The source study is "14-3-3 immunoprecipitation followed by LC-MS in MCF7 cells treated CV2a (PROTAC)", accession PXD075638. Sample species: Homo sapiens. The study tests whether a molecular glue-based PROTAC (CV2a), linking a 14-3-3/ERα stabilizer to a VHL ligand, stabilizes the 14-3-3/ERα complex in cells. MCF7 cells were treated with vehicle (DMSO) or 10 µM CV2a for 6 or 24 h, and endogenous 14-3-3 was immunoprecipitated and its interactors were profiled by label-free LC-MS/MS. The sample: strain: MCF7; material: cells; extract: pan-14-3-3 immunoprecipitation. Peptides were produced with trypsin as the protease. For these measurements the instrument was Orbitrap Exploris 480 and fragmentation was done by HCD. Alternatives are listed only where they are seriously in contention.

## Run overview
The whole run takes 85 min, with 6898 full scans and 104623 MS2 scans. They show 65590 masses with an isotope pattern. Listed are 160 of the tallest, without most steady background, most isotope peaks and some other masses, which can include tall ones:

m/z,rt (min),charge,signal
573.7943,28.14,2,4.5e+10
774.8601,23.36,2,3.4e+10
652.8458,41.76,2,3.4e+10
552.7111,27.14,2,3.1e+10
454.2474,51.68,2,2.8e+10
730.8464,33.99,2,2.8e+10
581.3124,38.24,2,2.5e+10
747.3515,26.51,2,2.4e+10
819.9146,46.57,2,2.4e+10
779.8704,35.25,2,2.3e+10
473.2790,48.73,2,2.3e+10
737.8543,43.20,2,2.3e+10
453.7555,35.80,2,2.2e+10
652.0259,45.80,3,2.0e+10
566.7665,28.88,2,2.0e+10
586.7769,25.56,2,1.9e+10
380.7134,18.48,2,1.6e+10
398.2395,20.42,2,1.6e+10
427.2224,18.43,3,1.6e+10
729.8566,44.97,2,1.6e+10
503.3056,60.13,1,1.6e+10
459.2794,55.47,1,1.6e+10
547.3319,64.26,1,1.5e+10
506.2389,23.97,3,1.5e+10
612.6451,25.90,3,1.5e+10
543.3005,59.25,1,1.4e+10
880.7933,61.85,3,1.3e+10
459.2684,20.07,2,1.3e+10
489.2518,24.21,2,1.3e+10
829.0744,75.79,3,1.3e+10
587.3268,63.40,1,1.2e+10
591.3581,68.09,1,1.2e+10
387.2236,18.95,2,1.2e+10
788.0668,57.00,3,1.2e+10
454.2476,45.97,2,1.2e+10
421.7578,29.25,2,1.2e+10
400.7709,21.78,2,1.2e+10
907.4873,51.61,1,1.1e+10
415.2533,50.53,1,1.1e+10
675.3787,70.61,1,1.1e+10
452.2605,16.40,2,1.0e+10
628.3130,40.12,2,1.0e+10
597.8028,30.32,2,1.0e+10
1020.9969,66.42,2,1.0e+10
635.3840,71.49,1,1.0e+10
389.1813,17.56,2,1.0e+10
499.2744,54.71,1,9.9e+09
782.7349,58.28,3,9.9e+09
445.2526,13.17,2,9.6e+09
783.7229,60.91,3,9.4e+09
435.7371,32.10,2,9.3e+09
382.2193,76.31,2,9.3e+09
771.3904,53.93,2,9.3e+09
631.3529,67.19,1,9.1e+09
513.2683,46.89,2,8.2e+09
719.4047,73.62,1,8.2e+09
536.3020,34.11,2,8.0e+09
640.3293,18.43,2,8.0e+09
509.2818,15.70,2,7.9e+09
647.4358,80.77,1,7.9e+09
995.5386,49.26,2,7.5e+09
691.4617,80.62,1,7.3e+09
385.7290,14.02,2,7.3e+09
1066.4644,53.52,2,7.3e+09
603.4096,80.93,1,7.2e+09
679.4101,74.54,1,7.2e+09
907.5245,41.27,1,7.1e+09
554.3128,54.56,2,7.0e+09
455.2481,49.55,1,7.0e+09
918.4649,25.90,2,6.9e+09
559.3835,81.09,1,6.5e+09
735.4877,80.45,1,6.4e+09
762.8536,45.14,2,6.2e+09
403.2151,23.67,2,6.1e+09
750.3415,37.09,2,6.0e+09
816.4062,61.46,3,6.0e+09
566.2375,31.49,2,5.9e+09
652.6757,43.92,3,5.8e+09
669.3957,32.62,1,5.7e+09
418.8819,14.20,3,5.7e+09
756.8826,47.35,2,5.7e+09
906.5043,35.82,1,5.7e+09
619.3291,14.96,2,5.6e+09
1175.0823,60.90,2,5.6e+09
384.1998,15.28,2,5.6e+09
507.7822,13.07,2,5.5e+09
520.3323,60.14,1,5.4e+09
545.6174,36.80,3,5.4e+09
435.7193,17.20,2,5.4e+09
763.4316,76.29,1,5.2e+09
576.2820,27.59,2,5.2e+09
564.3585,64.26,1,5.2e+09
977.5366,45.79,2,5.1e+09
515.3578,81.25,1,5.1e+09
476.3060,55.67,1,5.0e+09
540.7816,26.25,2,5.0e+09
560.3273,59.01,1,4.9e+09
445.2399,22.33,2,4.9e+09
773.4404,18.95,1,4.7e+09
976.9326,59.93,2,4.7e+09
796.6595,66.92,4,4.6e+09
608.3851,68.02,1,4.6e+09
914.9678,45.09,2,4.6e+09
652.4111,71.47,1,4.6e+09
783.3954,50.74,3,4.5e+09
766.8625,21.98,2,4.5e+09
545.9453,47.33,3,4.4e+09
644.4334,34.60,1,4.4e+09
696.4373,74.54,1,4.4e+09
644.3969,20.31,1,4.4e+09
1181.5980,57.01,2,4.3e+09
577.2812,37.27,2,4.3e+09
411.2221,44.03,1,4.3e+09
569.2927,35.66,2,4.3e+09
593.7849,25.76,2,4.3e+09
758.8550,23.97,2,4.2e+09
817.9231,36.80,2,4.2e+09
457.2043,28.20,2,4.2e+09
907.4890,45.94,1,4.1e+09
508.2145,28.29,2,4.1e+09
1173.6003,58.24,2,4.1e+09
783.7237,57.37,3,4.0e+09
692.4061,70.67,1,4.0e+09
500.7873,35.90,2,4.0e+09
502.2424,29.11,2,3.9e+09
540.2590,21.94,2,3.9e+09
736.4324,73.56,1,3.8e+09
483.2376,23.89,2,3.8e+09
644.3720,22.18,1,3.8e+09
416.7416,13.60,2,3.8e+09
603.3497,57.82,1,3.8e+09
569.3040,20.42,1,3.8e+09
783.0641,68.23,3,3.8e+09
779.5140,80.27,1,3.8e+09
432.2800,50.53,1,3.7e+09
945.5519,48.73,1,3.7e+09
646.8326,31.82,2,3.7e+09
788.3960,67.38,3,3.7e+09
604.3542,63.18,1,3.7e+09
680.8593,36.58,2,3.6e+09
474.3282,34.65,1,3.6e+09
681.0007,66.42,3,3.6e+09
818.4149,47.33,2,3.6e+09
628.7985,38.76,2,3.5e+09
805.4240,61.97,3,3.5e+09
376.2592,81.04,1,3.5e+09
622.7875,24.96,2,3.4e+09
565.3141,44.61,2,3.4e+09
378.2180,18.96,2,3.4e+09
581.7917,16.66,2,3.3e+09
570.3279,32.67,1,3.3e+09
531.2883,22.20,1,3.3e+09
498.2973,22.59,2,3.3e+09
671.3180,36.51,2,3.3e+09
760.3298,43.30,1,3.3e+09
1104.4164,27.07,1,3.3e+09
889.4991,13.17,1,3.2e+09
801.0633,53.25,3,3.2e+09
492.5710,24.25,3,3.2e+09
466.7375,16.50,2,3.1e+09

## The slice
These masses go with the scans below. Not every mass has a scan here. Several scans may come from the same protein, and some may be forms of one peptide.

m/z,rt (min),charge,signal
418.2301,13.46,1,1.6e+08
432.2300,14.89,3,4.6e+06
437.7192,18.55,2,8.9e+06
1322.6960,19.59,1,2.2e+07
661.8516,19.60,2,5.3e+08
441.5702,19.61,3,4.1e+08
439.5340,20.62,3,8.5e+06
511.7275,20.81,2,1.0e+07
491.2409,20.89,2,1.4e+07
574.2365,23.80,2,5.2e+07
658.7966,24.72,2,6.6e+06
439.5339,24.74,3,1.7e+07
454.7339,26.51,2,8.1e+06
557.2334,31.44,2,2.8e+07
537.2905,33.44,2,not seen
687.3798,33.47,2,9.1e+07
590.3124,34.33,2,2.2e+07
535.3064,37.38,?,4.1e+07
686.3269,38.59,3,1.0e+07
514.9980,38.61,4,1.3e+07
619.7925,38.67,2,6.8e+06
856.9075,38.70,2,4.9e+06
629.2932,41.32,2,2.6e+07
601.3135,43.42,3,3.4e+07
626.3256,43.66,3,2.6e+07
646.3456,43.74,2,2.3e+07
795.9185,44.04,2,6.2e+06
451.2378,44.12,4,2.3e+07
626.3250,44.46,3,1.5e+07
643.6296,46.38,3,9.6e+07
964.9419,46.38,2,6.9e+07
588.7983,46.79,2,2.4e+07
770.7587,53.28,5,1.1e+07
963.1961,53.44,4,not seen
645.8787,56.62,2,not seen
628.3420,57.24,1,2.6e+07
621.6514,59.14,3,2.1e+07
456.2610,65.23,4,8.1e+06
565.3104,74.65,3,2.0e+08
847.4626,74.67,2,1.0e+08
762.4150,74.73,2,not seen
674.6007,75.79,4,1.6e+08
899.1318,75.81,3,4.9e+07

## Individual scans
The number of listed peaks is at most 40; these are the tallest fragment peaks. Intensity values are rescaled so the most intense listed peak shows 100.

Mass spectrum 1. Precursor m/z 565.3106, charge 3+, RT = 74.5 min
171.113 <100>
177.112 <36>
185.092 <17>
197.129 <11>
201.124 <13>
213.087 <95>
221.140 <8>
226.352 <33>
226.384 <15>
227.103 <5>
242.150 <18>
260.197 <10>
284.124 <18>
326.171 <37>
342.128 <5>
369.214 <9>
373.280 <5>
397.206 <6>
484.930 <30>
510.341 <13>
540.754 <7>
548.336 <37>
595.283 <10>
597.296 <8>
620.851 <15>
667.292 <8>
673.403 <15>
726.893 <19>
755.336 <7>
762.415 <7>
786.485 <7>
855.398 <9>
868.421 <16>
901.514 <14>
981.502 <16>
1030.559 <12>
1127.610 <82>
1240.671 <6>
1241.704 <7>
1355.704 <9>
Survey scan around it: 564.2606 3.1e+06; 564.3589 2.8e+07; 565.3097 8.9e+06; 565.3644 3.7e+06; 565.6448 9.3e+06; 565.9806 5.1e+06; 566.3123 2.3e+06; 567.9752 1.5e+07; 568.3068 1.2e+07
Candidate sequences:
1. GLAPDLPEDLYHLIK (very high)
Protein: Small ribosomal subunit protein uS15 (RPS13, P62277)
Fragment ions:
260.197	y2
373.280	y3
510.341	y4
673.403	y5
786.485	y6
901.514	y7
1030.559	y8
1127.610	y9
620.851	y10^2
726.893	y12^2
484.930	y12^3
762.415	y13^2
171.113	b2
242.150	b3
185.092	int PD-CO
213.087	int PD
227.103	int PE
284.124	int APD
326.171	int PDL
342.128	int PED
397.206	int LAPD
667.292	int PDLPED
755.336	int PEDLYH

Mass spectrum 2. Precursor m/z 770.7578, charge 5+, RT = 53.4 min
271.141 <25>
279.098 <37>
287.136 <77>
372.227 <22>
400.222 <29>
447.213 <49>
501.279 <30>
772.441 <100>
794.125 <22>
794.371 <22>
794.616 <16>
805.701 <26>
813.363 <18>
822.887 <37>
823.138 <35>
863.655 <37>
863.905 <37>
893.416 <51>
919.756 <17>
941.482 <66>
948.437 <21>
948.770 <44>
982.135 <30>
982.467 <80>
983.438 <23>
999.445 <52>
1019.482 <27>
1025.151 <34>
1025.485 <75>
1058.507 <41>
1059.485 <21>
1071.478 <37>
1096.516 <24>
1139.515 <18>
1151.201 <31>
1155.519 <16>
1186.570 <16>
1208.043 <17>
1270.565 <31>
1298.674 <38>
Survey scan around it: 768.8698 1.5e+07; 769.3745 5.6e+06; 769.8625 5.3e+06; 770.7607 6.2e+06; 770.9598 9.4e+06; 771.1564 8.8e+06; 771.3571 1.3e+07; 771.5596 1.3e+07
Candidate sequences:
1. TANLYDVETSELVHSLTGHDQELTHC[Carbamidomethyl]C[Carbamidomethyl]THPTQR (high)
Protein: WD repeat-containing protein 37 (WDR37, Q9Y2I8)
Fragment ions:
501.279	y4
1139.515	y19^2
1208.043	y20^2
805.701	y20^3
948.437	y24^3
982.135	y25^3
1025.151	y26^3
1096.516	y28^3
287.136	b3
400.222	b4
1071.478	b28^3
1025.485	b19-H2O^2
372.227	a4
948.770	y24^3 isotope
982.467	y25^3 isotope

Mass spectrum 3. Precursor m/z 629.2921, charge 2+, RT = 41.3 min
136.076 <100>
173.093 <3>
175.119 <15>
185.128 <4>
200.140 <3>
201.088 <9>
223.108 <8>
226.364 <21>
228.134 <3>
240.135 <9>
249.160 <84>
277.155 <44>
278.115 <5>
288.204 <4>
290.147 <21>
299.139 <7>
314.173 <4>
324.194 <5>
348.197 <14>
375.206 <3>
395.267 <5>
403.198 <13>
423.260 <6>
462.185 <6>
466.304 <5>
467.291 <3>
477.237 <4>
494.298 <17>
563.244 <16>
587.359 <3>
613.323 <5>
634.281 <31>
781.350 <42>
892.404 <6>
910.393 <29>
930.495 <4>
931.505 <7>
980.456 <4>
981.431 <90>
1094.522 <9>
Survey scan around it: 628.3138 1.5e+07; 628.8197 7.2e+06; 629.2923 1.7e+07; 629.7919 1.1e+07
Candidate sequences:
1. YLAEFATGN[Deamidated]DR (very high)
Protein: 14-3-3 protein epsilon (YWHAE, P62258)
Fragment ions:
175.119	y1
290.147	y2
563.244	y5
634.281	y6
781.350	y7
910.393	y8
981.431	y9
1094.522	y10
277.155	b2
348.197	b3
477.237	b4
249.160	a2
173.093	int AT
185.128	int LA
201.088	int AE
314.173	int LAE
136.076	imm Y

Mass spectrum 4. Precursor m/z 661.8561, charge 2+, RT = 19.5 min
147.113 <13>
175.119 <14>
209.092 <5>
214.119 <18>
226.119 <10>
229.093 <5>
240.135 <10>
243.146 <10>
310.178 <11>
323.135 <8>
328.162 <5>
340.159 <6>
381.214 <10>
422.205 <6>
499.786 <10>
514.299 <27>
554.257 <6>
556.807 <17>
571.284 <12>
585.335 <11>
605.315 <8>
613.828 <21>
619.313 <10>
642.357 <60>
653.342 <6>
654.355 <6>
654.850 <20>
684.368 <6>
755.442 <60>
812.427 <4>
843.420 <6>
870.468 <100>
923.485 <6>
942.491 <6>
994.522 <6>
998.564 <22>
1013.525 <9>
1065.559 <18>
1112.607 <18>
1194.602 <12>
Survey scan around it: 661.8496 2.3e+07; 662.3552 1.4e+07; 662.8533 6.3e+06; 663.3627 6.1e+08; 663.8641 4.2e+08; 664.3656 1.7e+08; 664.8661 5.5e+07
Candidate sequences:
1. KEAAENSLVAYK (high)
Protein: 14-3-3 protein epsilon (YWHAE, P62258)
Fragment ions:
147.113	y1
310.178	y2
381.214	y3
923.485	y8
994.522	y9
1065.559	y10
1194.602	y11
843.420	b8
942.491	b9
1013.525	b10
240.135	b2-H2O
653.342	p-NH3^2

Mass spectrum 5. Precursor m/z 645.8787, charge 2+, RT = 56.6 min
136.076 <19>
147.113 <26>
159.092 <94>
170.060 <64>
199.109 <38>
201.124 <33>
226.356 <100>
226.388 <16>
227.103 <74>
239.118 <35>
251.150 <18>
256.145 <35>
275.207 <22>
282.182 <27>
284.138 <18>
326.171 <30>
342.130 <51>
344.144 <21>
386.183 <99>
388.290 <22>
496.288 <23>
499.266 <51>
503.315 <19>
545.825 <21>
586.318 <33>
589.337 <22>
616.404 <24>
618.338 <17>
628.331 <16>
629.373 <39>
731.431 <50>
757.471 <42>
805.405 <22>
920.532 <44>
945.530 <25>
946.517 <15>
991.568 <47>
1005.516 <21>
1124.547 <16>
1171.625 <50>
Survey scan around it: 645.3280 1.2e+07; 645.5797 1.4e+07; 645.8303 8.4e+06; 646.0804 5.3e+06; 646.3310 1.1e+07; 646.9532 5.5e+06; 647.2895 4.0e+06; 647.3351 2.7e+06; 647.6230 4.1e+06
Candidate sequences:
1. LSVAYKNVIGAR (very high)
Protein: 14-3-3 protein epsilon (YWHAE, P62258)
Fragment ions:
629.373	y6
757.471	y7
920.532	y8
991.568	y9
496.288	y9^2
545.825	y10^2
589.337	y11^2
201.124	b2
282.182	b3-H2O
136.076	imm Y

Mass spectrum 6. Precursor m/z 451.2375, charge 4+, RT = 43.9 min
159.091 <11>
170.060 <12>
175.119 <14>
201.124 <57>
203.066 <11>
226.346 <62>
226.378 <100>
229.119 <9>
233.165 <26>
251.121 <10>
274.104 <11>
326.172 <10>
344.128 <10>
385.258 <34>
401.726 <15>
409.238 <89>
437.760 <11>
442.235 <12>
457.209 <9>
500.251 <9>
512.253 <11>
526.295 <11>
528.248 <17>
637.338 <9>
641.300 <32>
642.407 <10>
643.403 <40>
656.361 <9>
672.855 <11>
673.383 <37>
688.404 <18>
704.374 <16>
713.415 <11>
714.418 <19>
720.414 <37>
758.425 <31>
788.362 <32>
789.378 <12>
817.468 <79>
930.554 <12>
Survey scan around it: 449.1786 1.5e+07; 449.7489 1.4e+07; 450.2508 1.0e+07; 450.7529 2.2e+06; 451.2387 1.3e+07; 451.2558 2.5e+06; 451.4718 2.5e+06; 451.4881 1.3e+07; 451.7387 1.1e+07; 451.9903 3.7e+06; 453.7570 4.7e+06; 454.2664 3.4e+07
Candidate sequences:
1. AASDIAMT[Dehydrated]ELPPTHPIR (very low)
2. AASDIAMTE[Dehydrated]LPPTHPIR (very low)
Protein: 14-3-3 protein epsilon (YWHAE, P62258), if the peptide is right
Fragment ions, taking the likeliest candidate:
175.119	y1
385.258	y3
720.414	y6
817.468	y7
409.238	y7^2
930.554	y8
637.338	y11^2
672.855	y12^2
274.104	int ASD
326.172	int T[Dehydrated]EL
344.128	int MT[Dehydrated]E
457.209	int MT[Dehydrated]EL

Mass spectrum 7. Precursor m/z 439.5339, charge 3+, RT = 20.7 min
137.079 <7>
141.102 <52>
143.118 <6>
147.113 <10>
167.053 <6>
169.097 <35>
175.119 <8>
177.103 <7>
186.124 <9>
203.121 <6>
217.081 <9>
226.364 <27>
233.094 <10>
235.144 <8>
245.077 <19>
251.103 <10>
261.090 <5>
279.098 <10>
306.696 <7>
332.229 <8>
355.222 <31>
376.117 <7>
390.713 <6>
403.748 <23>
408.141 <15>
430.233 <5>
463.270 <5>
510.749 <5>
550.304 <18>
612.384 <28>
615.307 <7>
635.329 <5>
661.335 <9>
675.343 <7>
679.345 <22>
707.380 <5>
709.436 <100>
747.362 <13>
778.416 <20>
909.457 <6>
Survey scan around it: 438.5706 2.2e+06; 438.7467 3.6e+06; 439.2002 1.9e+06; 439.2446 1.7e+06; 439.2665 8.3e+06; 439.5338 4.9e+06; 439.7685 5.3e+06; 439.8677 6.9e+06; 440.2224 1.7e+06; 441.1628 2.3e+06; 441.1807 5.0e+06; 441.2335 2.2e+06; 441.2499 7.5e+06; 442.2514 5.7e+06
Candidate sequences:
1. YDEMVESMK[Carbamidomethyl]K (moderate)
Protein: 14-3-3 protein epsilon (YWHAE, P62258), if the peptide is right
Fragment ions:
147.113	y1
332.229	y2
463.270	y3
550.304	y4
679.345	y5
778.416	y6
909.457	y7
279.098	b2
408.141	b3
661.335	y5-H2O
510.749	y8-H2O^2
261.090	b2-H2O
251.103	a2
376.117	int DEM

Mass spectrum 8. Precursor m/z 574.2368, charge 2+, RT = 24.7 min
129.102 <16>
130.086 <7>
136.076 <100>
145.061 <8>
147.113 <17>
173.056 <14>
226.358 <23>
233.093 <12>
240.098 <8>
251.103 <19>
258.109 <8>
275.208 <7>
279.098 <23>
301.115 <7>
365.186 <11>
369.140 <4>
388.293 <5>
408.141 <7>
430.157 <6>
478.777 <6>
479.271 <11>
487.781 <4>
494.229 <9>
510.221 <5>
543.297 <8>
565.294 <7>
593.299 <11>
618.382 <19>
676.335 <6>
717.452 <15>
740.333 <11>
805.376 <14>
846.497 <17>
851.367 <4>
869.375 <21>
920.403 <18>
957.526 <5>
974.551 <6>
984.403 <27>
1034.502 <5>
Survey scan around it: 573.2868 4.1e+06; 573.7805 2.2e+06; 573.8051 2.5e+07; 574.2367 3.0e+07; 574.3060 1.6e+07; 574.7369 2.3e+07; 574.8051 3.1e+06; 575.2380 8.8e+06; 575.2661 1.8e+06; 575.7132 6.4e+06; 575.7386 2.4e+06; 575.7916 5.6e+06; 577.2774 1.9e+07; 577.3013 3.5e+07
Candidate sequences:
1. YDEM[Oxidation]VESMK (very high)
Protein: 14-3-3 protein epsilon (YWHAE, P62258)
Fragment ions:
147.113	y1
365.186	y3
494.229	y4
593.299	y5
740.333	y6
869.375	y7
984.403	y8
279.098	b2
408.141	b3
129.102	y1-H2O
130.086	y1-NH3
676.335	y6-CH4SO
805.376	y7-CH4SO
851.367	y7-H2O
920.403	y8-CH4SO
251.103	a2
136.076	imm Y

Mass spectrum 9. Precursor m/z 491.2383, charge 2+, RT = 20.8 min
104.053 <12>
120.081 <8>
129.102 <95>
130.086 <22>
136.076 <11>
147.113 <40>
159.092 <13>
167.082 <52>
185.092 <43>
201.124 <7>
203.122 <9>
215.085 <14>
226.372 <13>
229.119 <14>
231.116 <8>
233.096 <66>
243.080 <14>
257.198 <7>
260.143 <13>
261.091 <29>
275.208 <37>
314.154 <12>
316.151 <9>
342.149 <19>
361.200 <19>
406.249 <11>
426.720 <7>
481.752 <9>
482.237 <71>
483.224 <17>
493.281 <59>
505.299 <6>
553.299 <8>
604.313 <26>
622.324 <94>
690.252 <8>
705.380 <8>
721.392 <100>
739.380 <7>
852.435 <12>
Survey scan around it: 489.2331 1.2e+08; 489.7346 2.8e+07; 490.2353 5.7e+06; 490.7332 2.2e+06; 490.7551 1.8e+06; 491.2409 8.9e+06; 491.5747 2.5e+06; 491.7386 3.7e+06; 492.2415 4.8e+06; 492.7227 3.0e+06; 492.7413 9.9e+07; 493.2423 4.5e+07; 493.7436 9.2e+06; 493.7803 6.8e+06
Candidate sequences:
1. EMVESMKK (very high)
Protein: 14-3-3 protein epsilon (YWHAE, P62258)
Fragment ions:
147.113	y1
275.208	y2
406.249	y3
493.281	y4
622.324	y5
721.392	y6
361.200	y6^2
852.435	y7
426.720	y7^2
261.091	b2
129.102	y1-H2O
130.086	y1-NH3
257.198	y2-H2O
604.313	y5-H2O
243.080	b2-H2O
342.149	b3-H2O
233.096	a2
482.237	p-H2O^2
201.124	int VE-CO
203.122	int MV-CO
229.119	int VE
231.116	int MV
260.143	int MK
316.151	int VES
104.053	imm M

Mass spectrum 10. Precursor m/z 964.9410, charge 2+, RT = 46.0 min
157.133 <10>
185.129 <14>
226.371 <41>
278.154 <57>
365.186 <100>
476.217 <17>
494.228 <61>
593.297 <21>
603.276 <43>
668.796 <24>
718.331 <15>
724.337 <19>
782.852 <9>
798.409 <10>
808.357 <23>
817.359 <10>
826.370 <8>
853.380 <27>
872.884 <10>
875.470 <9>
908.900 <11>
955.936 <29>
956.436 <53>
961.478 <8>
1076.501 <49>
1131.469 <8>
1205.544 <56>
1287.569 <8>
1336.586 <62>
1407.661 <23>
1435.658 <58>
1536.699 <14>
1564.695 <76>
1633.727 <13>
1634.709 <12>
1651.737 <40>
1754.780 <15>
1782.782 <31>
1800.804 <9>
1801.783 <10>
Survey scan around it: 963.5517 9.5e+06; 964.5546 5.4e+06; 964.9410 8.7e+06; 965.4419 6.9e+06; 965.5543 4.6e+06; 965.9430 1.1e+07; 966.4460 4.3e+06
Against scan 8, the neutral mass is about 781.41 Da heavier. Shared peaks include that scan's y3, y4 and y5.
Candidate sequences:
1. LAEQAERYDEMVESMK (very high)
Protein: 14-3-3 protein epsilon (YWHAE, P62258)
Fragment ions:
278.154	y2
365.186	y3
494.228	y4
593.297	y5
724.337	y6
853.380	y7
1131.469	y9
1287.569	y10
808.357	y13^2
872.884	y14^2
185.129	b2
798.409	b7
961.478	b8
1076.501	b9
1205.544	b10
603.276	b10^2
1336.586	b11
668.796	b11^2
1435.658	b12
718.331	b12^2
1564.695	b13
782.852	b13^2
1651.737	b14
826.370	b14^2
1782.782	b15
476.217	y4-H2O
1633.727	b14-H2O
1634.709	b14-NH3
817.359	b14-H2O^2
157.133	a2
1407.661	a12
1536.699	a13
1754.780	a15
955.936	p-H2O^2
956.436	p-NH3^2

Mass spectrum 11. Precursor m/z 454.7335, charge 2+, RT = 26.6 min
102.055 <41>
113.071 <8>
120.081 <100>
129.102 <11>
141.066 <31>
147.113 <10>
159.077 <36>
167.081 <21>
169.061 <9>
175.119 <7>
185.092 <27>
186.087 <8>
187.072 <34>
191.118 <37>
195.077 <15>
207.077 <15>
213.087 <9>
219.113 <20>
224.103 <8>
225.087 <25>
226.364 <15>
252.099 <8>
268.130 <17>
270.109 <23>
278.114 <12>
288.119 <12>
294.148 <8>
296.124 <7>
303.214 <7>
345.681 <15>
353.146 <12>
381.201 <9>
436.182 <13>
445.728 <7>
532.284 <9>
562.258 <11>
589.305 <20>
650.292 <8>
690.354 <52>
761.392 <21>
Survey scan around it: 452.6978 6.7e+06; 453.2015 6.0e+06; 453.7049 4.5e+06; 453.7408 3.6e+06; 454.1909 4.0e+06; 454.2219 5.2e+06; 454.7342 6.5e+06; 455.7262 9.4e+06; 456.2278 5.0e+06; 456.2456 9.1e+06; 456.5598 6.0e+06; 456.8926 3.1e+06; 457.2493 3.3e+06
Candidate sequences:
1. FATGNDRK (very high)
Protein: 14-3-3 protein epsilon (YWHAE, P62258)
Fragment ions:
147.113	y1
303.214	y2
532.284	y4
589.305	y5
690.354	y6
345.681	y6^2
761.392	y7
381.201	y7^2
219.113	b2
129.102	y1-H2O
191.118	a2
445.728	p-H2O^2
141.066	int TG-H2O
159.077	int TG
120.081	imm F

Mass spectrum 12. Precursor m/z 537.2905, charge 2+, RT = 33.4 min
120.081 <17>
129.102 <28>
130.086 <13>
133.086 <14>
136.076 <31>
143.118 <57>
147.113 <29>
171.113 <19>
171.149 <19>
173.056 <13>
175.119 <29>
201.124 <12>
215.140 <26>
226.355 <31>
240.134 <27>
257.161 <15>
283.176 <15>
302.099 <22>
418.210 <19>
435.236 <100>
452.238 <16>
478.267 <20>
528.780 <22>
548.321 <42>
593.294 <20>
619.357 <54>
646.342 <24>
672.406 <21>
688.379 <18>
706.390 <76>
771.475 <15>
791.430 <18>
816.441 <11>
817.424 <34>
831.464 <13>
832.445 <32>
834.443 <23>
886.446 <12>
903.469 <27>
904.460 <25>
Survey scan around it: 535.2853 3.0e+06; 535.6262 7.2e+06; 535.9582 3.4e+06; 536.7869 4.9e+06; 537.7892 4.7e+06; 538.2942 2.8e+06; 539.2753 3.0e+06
Candidate sequences:
1. GLS[Dehydrated]QSALPYR (high)
Protein: Small ribosomal subunit protein uS15 (RPS13, P62277)
Fragment ions:
175.119	y1
435.236	y3
548.321	y4
619.357	y5
706.390	y6
834.443	y7
903.469	y8
452.238	y8^2
171.113	b2
240.134	b3
418.210	y3-NH3
688.379	y6-H2O
816.441	y7-H2O
817.424	y7-NH3
886.446	y8-NH3
143.118	a2
528.780	p-NH3^2
136.076	imm Y

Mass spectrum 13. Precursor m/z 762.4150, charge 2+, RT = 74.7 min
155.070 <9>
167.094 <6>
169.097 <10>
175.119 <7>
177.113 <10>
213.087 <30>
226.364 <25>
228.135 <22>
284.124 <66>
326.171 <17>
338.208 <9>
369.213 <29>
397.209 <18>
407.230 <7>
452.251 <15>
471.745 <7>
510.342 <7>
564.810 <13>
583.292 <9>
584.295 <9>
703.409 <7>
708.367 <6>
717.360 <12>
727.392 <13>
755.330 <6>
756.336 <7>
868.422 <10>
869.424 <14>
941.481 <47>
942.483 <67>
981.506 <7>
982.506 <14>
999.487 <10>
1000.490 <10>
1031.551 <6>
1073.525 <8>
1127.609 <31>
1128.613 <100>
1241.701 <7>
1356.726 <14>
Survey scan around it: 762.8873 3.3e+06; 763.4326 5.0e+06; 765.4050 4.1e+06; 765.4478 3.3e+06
Candidate sequences:
1. APDLPEDLYHLIK (very low)
Protein: Small ribosomal subunit protein uS15 (RPS13, P62277), if the peptide is right
Fragment ions:
510.342	y4
1127.609	y9
169.097	b2
284.124	b3
397.209	b4
369.213	a4

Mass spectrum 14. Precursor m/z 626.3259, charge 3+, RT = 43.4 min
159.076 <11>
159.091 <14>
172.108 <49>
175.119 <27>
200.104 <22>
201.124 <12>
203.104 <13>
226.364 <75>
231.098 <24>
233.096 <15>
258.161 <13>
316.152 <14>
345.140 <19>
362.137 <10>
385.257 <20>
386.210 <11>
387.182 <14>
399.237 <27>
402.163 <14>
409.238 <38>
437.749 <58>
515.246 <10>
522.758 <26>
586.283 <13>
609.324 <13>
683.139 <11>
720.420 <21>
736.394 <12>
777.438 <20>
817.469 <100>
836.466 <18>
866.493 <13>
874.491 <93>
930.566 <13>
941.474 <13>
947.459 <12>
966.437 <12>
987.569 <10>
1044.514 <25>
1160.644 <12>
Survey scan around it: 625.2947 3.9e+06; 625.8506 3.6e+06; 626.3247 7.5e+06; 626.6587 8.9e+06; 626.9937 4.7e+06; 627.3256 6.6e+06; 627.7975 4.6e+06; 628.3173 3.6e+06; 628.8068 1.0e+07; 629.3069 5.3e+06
Candidate sequences: unknown

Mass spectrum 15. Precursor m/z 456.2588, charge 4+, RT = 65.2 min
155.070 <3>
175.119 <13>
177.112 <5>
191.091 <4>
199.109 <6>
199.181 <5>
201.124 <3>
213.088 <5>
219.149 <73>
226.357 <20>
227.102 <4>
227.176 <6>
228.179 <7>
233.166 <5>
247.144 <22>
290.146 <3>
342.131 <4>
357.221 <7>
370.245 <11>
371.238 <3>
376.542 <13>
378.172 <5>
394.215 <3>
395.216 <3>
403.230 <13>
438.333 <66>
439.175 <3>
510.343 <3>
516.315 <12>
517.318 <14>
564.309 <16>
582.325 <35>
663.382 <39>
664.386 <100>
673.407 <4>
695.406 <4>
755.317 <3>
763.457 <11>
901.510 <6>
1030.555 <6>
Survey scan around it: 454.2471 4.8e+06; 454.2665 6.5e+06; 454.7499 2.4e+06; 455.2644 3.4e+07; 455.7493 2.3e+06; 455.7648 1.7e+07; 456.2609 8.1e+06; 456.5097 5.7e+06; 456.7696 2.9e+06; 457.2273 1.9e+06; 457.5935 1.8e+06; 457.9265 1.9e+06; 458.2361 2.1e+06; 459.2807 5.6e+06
Relative to scan 1, this peptide measures about 128.10 Da heavier. Recurring here: that scan's y4, y5, y7 and y8. Moved by the same mass: that scan's b3 to 370.245 (b4 here).
Candidate sequences:
1. KGLAPDLPEDLYHLIK (high)
Protein: Small ribosomal subunit protein uS15 (RPS13, P62277)
Fragment ions:
510.343	y4
673.407	y5
901.510	y7
1030.555	y8
564.309	y9^2
376.542	y9^3
370.245	b4
582.325	b6
695.406	b7
177.112	b4-NH3^2

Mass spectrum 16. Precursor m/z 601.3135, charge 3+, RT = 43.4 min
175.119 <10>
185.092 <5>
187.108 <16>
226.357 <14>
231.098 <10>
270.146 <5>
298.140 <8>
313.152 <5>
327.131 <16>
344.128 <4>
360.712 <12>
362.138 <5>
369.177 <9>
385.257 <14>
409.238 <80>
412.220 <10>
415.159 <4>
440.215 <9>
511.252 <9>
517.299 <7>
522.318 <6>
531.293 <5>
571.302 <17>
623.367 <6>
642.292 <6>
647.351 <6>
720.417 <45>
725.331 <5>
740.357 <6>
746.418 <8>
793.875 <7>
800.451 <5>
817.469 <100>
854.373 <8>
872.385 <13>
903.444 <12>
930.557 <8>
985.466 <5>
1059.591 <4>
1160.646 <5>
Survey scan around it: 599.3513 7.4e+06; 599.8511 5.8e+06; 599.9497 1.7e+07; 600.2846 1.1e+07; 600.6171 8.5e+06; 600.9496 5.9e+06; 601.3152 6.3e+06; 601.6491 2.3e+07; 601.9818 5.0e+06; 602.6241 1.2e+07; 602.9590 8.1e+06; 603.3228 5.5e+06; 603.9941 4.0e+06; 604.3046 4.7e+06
Candidate sequences:
1. AASD[Dehydrated]IAMTELPPTHPIR (low)
2. AAS[Dehydrated]DIAMTELPPTHPIR (low)
Protein: 14-3-3 protein epsilon (YWHAE, P62258)
Fragment ions, taking the likeliest candidate:
175.119	y1
385.257	y3
522.318	y4
623.367	y5
720.417	y6
360.712	y6^2
817.469	y7
409.238	y7^2
930.557	y8
1059.591	y9
1160.646	y10
327.131	b4
440.215	b5
511.252	b6
642.292	b7
872.385	b9
985.466	b10
725.331	b8-H2O
854.373	b9-H2O
412.220	a5
231.098	int TE
298.140	int SD[Dehydrated]I
344.128	int MTE-H2O
362.138	int MTE
369.177	int ASD[Dehydrated]I

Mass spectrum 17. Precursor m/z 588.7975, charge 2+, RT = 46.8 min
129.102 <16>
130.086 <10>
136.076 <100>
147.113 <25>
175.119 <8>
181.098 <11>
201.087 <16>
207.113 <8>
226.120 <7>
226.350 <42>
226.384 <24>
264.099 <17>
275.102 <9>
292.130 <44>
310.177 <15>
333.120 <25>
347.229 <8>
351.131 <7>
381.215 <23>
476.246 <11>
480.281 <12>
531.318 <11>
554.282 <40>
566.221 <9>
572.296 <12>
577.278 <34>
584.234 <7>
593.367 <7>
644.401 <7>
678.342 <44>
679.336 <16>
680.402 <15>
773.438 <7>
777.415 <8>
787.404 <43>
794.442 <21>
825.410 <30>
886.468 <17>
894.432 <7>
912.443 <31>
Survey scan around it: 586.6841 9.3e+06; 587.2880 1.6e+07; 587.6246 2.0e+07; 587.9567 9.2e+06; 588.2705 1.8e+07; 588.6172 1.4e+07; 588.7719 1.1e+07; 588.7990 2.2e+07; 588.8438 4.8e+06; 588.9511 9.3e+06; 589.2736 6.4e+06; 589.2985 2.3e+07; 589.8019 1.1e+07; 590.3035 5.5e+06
Against scan 4, this peptide measures about 146.12 Da lighter. Shared peaks include that scan's y1, y2 and y3.
Candidate sequences:
1. EAAE[Dehydrated]NSLVAYK (high)
Protein: 14-3-3 protein epsilon (YWHAE, P62258)
Fragment ions:
147.113	y1
310.177	y2
381.215	y3
480.281	y4
593.367	y5
680.402	y6
794.442	y7
201.087	b2
584.234	b6
129.102	y1-H2O
130.086	y1-NH3
777.415	y7-NH3
566.221	b6-H2O
136.076	imm Y

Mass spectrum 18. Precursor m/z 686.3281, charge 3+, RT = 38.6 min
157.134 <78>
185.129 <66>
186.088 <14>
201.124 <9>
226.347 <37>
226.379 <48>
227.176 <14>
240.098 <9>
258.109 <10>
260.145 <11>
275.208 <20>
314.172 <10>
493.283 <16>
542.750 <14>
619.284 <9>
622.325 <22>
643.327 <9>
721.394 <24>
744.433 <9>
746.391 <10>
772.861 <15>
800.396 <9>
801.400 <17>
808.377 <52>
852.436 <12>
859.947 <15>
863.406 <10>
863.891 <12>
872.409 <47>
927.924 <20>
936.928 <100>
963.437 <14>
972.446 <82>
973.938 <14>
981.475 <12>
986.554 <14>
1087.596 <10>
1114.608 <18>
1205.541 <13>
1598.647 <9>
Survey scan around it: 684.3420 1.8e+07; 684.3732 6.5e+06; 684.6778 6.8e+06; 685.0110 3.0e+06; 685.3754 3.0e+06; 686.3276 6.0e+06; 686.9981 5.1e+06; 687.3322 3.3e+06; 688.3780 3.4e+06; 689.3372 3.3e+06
Against scan 10, the neutral mass is about 128.10 Da heavier. The peaks in common include that scan's b2 and b10. Moved by the same mass: scan 10's y3 to 493.283 (y4 here), y4 to 622.325 (y5 here), y5 to 721.394 (y6 here), y6 to 852.436 (y7 here), y7 to 981.475 (y8 here).
Candidate sequences:
1. LAEQAERYDEMVESMKK (very high)
Protein: 14-3-3 protein epsilon (YWHAE, P62258)
Fragment ions:
275.208	y2
493.283	y4
622.325	y5
721.394	y6
852.436	y7
981.475	y8
772.861	y12^2
808.377	y13^2
872.409	y14^2
936.928	y15^2
972.446	y16^2
185.129	b2
314.172	b3
1205.541	b10
863.406	y14-H2O^2
863.891	y14-NH3^2
927.924	y15-H2O^2
963.437	y16-H2O^2
157.134	a2
240.098	int EQ-H2O
258.109	int EQ
260.145	int MK

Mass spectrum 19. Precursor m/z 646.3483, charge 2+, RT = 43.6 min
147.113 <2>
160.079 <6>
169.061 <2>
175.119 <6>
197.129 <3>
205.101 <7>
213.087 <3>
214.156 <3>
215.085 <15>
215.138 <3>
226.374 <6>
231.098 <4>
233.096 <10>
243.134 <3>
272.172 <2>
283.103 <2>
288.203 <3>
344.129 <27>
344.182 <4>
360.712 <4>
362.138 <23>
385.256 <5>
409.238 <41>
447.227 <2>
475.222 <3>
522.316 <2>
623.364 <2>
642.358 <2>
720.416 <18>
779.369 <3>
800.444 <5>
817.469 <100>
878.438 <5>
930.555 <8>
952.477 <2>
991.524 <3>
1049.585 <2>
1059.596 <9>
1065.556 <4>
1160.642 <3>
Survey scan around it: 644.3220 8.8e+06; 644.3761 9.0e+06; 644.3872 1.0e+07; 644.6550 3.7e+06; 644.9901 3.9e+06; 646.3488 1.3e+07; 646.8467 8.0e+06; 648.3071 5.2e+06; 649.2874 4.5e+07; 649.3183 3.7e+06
Candidate sequences:
1. MTELPPTHPIR (very high)
Protein: 14-3-3 protein epsilon (YWHAE, P62258)
Fragment ions:
175.119	y1
288.203	y2
385.256	y3
522.316	y4
623.364	y5
720.416	y6
360.712	y6^2
817.469	y7
409.238	y7^2
930.555	y8
1059.596	y9
1160.642	y10
233.096	b2
362.138	b3
475.222	b4
800.444	y7-NH3
215.085	b2-H2O
344.129	b3-H2O
205.101	a2
447.227	a4
213.087	int TE-H2O
215.138	int EL-CO
231.098	int TE
243.134	int EL
344.182	int TEL

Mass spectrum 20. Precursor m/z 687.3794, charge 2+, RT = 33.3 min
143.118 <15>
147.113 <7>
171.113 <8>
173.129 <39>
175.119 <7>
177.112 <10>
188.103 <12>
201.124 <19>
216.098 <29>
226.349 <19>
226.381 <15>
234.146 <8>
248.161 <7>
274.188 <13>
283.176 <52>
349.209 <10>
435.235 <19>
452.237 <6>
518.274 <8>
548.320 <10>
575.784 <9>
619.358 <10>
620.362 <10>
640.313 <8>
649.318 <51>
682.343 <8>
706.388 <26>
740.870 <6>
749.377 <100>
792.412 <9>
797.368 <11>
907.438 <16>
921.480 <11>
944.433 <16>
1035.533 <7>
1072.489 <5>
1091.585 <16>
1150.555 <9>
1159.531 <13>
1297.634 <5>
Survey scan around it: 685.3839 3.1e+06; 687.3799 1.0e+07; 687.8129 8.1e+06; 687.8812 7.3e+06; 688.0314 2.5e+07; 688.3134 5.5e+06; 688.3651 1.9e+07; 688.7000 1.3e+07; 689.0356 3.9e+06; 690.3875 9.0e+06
Relative to scan 12, the neutral mass is about 300.18 Da heavier. The peaks in common include scan 12's y1, y3, y4, y5 and y6.
Candidate sequences:
1. PGKGLSQSALPYR (very high)
Protein: Small ribosomal subunit protein uS15 (RPS13, P62277)
Fragment ions:
175.119	y1
435.235	y3
548.320	y4
619.358	y5
706.388	y6
921.480	y8
1091.585	y10
283.176	b3
452.237	y8-H2O^2

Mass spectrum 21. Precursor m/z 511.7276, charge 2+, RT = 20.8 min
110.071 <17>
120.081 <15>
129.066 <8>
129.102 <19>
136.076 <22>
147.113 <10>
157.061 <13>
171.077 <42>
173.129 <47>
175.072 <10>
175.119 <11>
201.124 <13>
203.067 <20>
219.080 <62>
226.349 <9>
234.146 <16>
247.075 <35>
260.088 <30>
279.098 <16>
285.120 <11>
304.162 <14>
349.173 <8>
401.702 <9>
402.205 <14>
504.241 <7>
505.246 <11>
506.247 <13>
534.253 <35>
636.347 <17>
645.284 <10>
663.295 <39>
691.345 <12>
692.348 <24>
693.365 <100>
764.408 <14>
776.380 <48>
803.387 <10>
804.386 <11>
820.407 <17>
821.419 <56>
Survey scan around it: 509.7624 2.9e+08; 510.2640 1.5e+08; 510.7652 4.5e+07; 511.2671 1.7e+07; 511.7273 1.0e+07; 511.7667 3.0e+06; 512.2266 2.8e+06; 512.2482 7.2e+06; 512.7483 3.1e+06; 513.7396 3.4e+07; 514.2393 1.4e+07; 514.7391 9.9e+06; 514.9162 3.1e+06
Candidate sequences:
1. DMLEGQDSK (very high)
Protein: WD repeat-containing protein 37 (WDR37, Q9Y2I8)
Fragment ions:
147.113	y1
234.146	y2
349.173	y3
534.253	y5
663.295	y6
776.380	y7
247.075	b2
129.102	y1-H2O
645.284	y6-H2O
219.080	a2

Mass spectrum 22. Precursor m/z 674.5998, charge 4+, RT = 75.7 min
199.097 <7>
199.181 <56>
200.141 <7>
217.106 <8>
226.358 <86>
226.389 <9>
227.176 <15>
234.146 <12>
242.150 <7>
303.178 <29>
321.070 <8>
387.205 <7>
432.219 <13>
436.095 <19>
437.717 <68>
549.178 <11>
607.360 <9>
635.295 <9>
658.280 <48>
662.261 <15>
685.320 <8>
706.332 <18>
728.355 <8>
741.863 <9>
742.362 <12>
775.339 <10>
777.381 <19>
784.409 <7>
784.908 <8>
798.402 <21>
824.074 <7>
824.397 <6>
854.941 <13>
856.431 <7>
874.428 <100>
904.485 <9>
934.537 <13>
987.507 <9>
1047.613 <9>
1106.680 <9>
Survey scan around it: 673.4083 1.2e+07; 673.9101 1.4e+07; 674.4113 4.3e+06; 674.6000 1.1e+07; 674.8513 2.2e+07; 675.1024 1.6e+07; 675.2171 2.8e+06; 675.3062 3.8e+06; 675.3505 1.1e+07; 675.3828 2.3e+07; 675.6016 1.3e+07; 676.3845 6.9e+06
Candidate sequences:
1. LIC[Carbamidomethyl]C[Carbamidomethyl]DILDVLDKHLIPAANTGESK (very high)
Protein: 14-3-3 protein epsilon (YWHAE, P62258)
Fragment ions:
234.146	y2
635.295	y6
706.332	y7
777.381	y8
874.428	y9
437.717	y9^2
987.507	y10
904.485	y17^2
227.176	b2
387.205	b3
662.261	b5
775.339	b6
798.402	b13^2
854.941	b14^2
856.431	y9-H2O
199.181	a2
321.070	int C[Carbamidomethyl]C[Carbamidomethyl]
436.095	int C[Carbamidomethyl]C[Carbamidomethyl]D
549.178	int IC[Carbamidomethyl]C[Carbamidomethyl]D

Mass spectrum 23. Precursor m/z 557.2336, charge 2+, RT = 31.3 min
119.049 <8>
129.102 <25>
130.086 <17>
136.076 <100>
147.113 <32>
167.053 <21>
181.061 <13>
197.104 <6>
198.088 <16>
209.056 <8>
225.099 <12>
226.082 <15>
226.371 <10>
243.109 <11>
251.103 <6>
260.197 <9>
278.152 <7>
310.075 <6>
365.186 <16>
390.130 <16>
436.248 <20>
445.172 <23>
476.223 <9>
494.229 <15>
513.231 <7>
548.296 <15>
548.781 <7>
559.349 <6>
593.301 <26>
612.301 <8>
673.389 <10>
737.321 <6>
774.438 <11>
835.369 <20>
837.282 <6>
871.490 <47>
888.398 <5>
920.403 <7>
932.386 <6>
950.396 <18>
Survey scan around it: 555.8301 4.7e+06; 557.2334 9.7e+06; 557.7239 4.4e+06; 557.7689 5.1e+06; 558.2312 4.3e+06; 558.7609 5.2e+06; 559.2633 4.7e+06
Compared with scan 8, this peptide measures about 34.01 Da lighter. Recurring here: that scan's y1, y3, y4 and y5. Shifted by that mass: that scan's y7 to 835.369, y8 to 950.396.
Candidate sequences:
1. YDE[Dehydrated]MVESMK (moderate)
2. YD[Dehydrated]EMVESMK (very low)
Protein: 14-3-3 protein epsilon (YWHAE, P62258)
Fragment ions, taking the likeliest candidate:
147.113	y1
278.152	y2
365.186	y3
494.229	y4
593.301	y5
835.369	y7
950.396	y8
390.130	b3
129.102	y1-H2O
130.086	y1-NH3
932.386	y8-H2O
251.103	a2
136.076	imm Y

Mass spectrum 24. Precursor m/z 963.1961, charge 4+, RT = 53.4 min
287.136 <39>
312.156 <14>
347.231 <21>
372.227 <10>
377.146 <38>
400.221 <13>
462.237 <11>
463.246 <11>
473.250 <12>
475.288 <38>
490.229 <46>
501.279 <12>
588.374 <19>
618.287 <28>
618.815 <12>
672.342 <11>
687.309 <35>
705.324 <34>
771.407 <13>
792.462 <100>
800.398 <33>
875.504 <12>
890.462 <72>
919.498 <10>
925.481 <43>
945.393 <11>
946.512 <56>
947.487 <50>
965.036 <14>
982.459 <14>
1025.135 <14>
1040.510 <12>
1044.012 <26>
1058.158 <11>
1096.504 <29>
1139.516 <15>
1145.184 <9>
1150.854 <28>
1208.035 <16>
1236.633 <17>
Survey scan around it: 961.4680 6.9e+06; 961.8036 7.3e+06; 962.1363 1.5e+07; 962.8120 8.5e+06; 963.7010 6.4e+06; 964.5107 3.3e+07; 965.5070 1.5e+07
The same neutral mass as scan 2, at another charge and at about the same time. Recurring here: scan 2's b3, b4, y4, y19^2, y20^2, y26^3 and y28^3.
Candidate sequences:
1. TANLYDVETSELVHSLTGHDQELTHC[Carbamidomethyl]C[Carbamidomethyl]THPTQR (high)
Protein: WD repeat-containing protein 37 (WDR37, Q9Y2I8)
Fragment ions:
501.279	y4
1139.516	y19^2
1208.035	y20^2
1025.135	y26^3
1058.158	y27^3
1096.504	y28^3
1150.854	y29^3
287.136	b3
400.221	b4
372.227	a4

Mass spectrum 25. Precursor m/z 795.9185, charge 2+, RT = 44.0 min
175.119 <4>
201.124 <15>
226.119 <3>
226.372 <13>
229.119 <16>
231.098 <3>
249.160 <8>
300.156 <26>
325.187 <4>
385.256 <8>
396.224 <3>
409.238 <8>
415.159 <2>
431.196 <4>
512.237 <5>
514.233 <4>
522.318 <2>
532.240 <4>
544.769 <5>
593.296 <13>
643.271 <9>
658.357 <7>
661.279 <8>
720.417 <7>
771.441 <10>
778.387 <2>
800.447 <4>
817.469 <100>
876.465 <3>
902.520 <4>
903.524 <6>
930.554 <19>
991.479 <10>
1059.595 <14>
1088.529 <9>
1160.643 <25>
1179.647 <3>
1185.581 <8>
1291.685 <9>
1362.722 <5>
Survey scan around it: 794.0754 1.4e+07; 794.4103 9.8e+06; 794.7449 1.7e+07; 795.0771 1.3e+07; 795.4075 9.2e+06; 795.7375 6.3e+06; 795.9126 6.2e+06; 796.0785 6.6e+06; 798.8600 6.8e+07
Compared with scan 19, this peptide measures about 299.14 Da heavier. Shared peaks include scan 19's y3, y4, y6, y7, y7^2, y8, y9 and y10. Moved by the same mass: that scan's b2 to 532.240 (b5 here).
Candidate sequences:
1. DIAMTELPPTHPIR (very high)
Protein: 14-3-3 protein epsilon (YWHAE, P62258)
Fragment ions:
175.119	y1
385.256	y3
522.318	y4
720.417	y6
817.469	y7
409.238	y7^2
930.554	y8
1059.595	y9
1160.643	y10
1291.685	y11
1362.722	y12
229.119	b2
300.156	b3
431.196	b4
532.240	b5
800.447	y7-NH3
514.233	b5-H2O
643.271	b6-H2O
201.124	a2
231.098	int TE

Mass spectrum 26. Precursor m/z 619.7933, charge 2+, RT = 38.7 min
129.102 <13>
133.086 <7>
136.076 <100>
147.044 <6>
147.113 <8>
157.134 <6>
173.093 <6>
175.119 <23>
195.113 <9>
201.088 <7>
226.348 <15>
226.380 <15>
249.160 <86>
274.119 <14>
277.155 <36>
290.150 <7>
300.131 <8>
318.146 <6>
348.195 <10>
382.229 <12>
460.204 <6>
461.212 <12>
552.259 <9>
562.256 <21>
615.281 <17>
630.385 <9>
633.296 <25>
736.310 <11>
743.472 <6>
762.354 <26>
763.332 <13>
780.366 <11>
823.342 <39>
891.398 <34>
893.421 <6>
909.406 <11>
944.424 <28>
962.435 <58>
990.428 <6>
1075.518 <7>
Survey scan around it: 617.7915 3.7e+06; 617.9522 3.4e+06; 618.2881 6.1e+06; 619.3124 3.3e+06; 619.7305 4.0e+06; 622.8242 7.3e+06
Against scan 3, the neutral mass is about 19.00 Da lighter. Recurring here: scan 3's b2, b3, y1 and y2. Shifted by that mass: scan 3's y8 to 891.398, y9 to 962.435, y10 to 1075.518.
Candidate sequences:
1. YLAE[Dehydrated]FATGNDR (moderate)
2. YLAEFAT[Dehydrated]GNDR (very low)
Protein: 14-3-3 protein epsilon (YWHAE, P62258), if the peptide is right
Fragment ions, taking the likeliest candidate:
175.119	y1
290.150	y2
461.212	y4
562.256	y5
633.296	y6
780.366	y7
891.398	y8
962.435	y9
1075.518	y10
277.155	b2
348.195	b3
615.281	y6-H2O
762.354	y7-H2O
763.332	y7-NH3
944.424	y9-H2O
249.160	a2
173.093	int AT
136.076	imm Y

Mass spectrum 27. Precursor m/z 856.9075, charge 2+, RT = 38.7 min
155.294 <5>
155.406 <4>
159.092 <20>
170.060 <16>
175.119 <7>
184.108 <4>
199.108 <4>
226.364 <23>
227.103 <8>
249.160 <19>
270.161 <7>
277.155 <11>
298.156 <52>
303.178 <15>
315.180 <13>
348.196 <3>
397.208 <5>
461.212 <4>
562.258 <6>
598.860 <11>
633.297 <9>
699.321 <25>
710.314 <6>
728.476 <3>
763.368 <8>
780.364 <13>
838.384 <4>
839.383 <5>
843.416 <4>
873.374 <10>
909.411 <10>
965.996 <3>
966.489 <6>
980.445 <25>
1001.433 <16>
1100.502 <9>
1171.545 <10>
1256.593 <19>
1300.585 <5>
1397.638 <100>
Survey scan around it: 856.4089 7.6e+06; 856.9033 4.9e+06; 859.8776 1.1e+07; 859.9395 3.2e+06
Candidate sequences:
1. YHRYLAEFATGNDR (very high)
Protein: 14-3-3 protein epsilon (YWHAE, P62258)
Fragment ions:
175.119	y1
461.212	y4
562.258	y5
633.297	y6
780.364	y7
909.411	y8
980.445	y9
1256.593	y11

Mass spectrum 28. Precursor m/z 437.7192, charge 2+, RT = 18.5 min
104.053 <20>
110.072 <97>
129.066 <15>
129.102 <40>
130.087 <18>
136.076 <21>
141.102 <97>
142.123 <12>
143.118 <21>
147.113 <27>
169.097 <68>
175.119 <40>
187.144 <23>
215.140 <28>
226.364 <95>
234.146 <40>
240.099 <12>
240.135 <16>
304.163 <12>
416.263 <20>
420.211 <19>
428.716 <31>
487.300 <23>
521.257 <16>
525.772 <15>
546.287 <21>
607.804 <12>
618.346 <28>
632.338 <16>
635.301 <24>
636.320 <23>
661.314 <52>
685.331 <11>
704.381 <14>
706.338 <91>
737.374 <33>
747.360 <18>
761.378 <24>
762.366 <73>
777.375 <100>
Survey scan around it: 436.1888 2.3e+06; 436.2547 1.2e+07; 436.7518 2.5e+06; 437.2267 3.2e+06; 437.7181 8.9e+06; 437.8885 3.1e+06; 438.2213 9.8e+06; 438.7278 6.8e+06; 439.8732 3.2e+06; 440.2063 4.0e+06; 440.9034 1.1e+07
Relative to scan 22, this peptide measures about 1820.95 Da lighter. The peaks in common include that scan's y2, y6, y7 and y8.
Candidate sequences:
1. PAANTGESK (very high)
Protein: 14-3-3 protein epsilon (YWHAE, P62258)
Fragment ions:
147.113	y1
234.146	y2
420.211	y4
521.257	y5
635.301	y6
706.338	y7
777.375	y8
169.097	b2
240.135	b3
129.102	y1-H2O
130.087	y1-NH3
141.102	a2
428.716	p-H2O^2

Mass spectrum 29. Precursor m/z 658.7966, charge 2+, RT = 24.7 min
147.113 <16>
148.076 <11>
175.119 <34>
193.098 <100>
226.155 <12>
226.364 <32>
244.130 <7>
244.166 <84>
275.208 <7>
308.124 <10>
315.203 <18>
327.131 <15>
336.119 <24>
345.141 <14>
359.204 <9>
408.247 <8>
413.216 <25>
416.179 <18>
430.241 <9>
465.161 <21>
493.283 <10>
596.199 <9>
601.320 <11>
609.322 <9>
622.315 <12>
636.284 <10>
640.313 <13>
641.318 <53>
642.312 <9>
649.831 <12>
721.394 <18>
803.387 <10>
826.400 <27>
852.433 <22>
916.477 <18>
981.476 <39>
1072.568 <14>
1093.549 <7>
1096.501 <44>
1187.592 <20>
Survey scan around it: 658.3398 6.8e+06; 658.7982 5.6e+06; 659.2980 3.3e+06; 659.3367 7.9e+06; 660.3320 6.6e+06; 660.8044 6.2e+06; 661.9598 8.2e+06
Compared with scan 9, the neutral mass is about 335.12 Da heavier. Recurring here: that scan's y1, y2, y4, y6 and y7. Moved by the same mass: scan 9's b2 to 596.199 (b4 here).
Candidate sequences:
1. [Carbamidomethyl]-YDEMVESMKK (high)
Protein: 14-3-3 protein epsilon (YWHAE, P62258)
Fragment ions:
147.113	y1
275.208	y2
493.283	y4
721.394	y6
852.433	y7
981.476	y8
1096.501	y9
336.119	b2
465.161	b3
596.199	b4
193.098	a1
308.124	a2

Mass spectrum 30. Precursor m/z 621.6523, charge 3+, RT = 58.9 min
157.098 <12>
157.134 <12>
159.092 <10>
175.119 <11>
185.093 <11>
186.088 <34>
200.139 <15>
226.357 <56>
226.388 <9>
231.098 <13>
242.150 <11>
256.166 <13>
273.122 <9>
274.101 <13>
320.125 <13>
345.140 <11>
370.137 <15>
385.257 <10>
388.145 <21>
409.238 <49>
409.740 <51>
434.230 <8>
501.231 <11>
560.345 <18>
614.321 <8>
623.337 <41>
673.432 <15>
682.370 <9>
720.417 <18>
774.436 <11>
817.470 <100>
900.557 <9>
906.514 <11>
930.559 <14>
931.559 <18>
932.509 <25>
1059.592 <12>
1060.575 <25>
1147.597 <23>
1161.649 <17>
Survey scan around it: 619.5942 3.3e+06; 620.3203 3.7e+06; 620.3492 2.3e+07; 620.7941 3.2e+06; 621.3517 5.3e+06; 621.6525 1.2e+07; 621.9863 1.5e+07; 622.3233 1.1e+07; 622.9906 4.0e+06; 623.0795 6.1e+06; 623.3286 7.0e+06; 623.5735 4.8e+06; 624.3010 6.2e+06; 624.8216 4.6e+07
Against scan 25, the neutral mass is about 272.11 Da heavier. Recurring here: that scan's y1, y3, y6, y7, y7^2, y8 and y9. Shifted by that mass: scan 25's b2 to 501.231 (b5 here).
Candidate sequences:
1. [Carbamyl]-AASDIAMTELPPTHPIR (high)
Protein: 14-3-3 protein epsilon (YWHAE, P62258)
Fragment ions:
175.119	y1
385.257	y3
720.417	y6
817.470	y7
409.238	y7^2
930.559	y8
1059.592	y9
186.088	b2
273.122	b3
388.145	b4
501.231	b5
370.137	b4-H2O
274.101	int ASD
409.740	y7^2 isotope

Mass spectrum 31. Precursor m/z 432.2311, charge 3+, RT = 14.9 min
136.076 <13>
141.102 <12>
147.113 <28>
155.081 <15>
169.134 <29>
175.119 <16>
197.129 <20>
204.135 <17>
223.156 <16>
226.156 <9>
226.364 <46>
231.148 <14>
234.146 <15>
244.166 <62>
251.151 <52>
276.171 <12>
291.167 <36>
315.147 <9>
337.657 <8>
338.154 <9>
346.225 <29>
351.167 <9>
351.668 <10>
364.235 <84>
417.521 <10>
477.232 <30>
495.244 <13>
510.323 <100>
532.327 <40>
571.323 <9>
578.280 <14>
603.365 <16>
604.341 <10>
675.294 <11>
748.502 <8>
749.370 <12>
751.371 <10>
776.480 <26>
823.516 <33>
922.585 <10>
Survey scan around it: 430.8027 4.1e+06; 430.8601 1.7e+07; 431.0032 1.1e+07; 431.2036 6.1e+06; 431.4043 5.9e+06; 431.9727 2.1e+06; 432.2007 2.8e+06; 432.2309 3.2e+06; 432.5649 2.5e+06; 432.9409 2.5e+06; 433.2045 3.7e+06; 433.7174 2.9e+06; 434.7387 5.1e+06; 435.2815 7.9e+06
Candidate sequences:
1. HLIPAANTGE[Carbamidomethyl]SK (low)
2. HLIPAANTGESK[Carbamidomethyl] (very low)
Protein: 14-3-3 protein epsilon (YWHAE, P62258), if the peptide is right
Fragment ions, taking the likeliest candidate:
147.113	y1
234.146	y2
477.232	y4
578.280	y5
251.151	b2
364.235	b3
231.148	b4^2
532.327	b5
603.365	b6
675.294	y6-NH3
337.657	y6-H2O^2
338.154	y6-NH3^2
346.225	b3-H2O
223.156	a2

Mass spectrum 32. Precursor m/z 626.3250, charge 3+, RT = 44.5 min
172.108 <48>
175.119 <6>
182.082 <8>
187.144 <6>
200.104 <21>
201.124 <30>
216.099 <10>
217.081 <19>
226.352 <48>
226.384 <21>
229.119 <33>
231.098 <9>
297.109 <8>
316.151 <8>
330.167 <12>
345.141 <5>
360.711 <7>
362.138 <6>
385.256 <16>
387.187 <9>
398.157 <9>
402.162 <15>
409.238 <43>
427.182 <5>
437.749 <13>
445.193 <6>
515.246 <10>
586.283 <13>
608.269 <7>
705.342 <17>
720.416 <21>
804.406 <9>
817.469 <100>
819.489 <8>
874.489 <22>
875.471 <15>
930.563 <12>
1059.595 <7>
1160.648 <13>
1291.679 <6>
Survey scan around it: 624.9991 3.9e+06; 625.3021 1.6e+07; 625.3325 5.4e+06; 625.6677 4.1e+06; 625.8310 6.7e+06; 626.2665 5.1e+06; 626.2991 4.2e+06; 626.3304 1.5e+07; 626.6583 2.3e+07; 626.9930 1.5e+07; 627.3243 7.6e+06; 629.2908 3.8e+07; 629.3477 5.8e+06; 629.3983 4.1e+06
Compared with scan 30, this peptide measures about 14.02 Da heavier. Shared peaks include scan 30's y1, y3, y6, y7, y7^2 and y9. Moved by the same mass: scan 30's b2 to 200.104, b4 to 402.162, b5 to 515.246.
Candidate sequences:
1. [Carbamidomethyl]-AASDIAMTELPPTHPIR (moderate)
Protein: 14-3-3 protein epsilon (YWHAE, P62258), if the peptide is right
Fragment ions:
175.119	y1
385.256	y3
720.416	y6
360.711	y6^2
817.469	y7
409.238	y7^2
1059.595	y9
1160.648	y10
1291.679	y11
200.104	b2
402.162	b4
515.246	b5
586.283	b6
172.108	a2
201.124	int DI-CO
229.119	int DI
231.098	int TE
316.151	int SDI
362.138	int MTE
387.187	int ASDI

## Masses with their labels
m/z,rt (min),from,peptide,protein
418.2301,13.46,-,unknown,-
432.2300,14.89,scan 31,HLIPAANTGE[Carbamidomethyl]SK (only a guess),"YWHAE, if the peptide is right"
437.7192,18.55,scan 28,PAANTGESK,YWHAE
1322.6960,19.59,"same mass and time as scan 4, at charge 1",KEAAENSLVAYK,YWHAE
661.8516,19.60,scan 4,KEAAENSLVAYK,YWHAE
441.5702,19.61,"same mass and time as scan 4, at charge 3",KEAAENSLVAYK,YWHAE
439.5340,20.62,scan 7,YDEMVESMK[Carbamidomethyl]K (uncertain),"YWHAE, if the peptide is right"
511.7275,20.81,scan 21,DMLEGQDSK,WDR37
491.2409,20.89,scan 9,EMVESMKK,YWHAE
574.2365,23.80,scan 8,YDEM[Oxidation]VESMK,YWHAE
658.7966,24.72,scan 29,[Carbamidomethyl]-YDEMVESMKK,YWHAE
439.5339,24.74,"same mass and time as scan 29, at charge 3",[Carbamidomethyl]-YDEMVESMKK,YWHAE
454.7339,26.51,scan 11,FATGNDRK,YWHAE
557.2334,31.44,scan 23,YDE[Dehydrated]MVESMK (site uncertain),YWHAE
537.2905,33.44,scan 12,GLS[Dehydrated]QSALPYR,RPS13
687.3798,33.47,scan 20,PGKGLSQSALPYR,RPS13
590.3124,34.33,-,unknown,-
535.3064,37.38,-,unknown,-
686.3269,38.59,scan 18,LAEQAERYDEMVESMKK,YWHAE
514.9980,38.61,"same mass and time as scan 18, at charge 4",LAEQAERYDEMVESMKK,YWHAE
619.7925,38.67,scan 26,YLAE[Dehydrated]FATGNDR (uncertain),"YWHAE, if the peptide is right"
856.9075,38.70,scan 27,YHRYLAEFATGNDR,YWHAE
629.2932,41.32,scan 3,YLAEFATGN[Deamidated]DR,YWHAE
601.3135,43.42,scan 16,AASD[Dehydrated]IAMTELPPTHPIR (site uncertain),YWHAE
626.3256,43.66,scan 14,unknown,-
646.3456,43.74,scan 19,MTELPPTHPIR,YWHAE
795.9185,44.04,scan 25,DIAMTELPPTHPIR,YWHAE
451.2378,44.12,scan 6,AASDIAMT[Dehydrated]ELPPTHPIR (only a guess),"YWHAE, if the peptide is right"
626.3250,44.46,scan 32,[Carbamidomethyl]-AASDIAMTELPPTHPIR (uncertain),"YWHAE, if the peptide is right"
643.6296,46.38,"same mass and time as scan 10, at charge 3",LAEQAERYDEMVESMK,YWHAE
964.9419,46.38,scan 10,LAEQAERYDEMVESMK,YWHAE
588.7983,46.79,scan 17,EAAE[Dehydrated]NSLVAYK,YWHAE
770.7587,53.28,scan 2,TANLYDVETSELVHSLTGHDQELTHC[Carbamidomethyl]C[Carbamidomethyl]THPTQR,WDR37
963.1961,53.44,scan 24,TANLYDVETSELVHSLTGHDQELTHC[Carbamidomethyl]C[Carbamidomethyl]THPTQR,WDR37
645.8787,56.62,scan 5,LSVAYKNVIGAR,YWHAE
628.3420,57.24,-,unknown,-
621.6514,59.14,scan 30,[Carbamyl]-AASDIAMTELPPTHPIR,YWHAE
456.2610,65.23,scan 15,KGLAPDLPEDLYHLIK,RPS13
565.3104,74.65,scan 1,GLAPDLPEDLYHLIK,RPS13
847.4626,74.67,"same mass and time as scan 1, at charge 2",GLAPDLPEDLYHLIK,RPS13
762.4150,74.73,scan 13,APDLPEDLYHLIK (only a guess),"RPS13, if the peptide is right"
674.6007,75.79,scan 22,LIC[Carbamidomethyl]C[Carbamidomethyl]DILDVLDKHLIPAANTGESK,YWHAE
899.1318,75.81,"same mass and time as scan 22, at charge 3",LIC[Carbamidomethyl]C[Carbamidomethyl]DILDVLDKHLIPAANTGESK,YWHAE

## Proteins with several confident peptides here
- Scans 1, 12, 15 and 20: 4 peptides of Small ribosomal subunit protein uS15 (RPS13, P62277). These scans cover residues 7-19 and 78-93 of its 151 residues. Scan 13 may belong here too.
- Scans 2, 21 and 24: 2 peptides of WD repeat-containing protein 37 (WDR37, Q9Y2I8). These scans cover residues 41-49 and 304-336 of its 494 residues.
- Scans 3, 4, 5, 8, 9, 10, 11, 16, 17, 18, 19, 22, 23, 25, 27, 28, 29 and 30: 16 peptides of 14-3-3 protein epsilon (YWHAE, P62258). These scans cover residues 13-29, 45-56, 95-118 and 128-170 of its 255 residues. Scans 6, 7, 26, 31 and 32 may belong here too.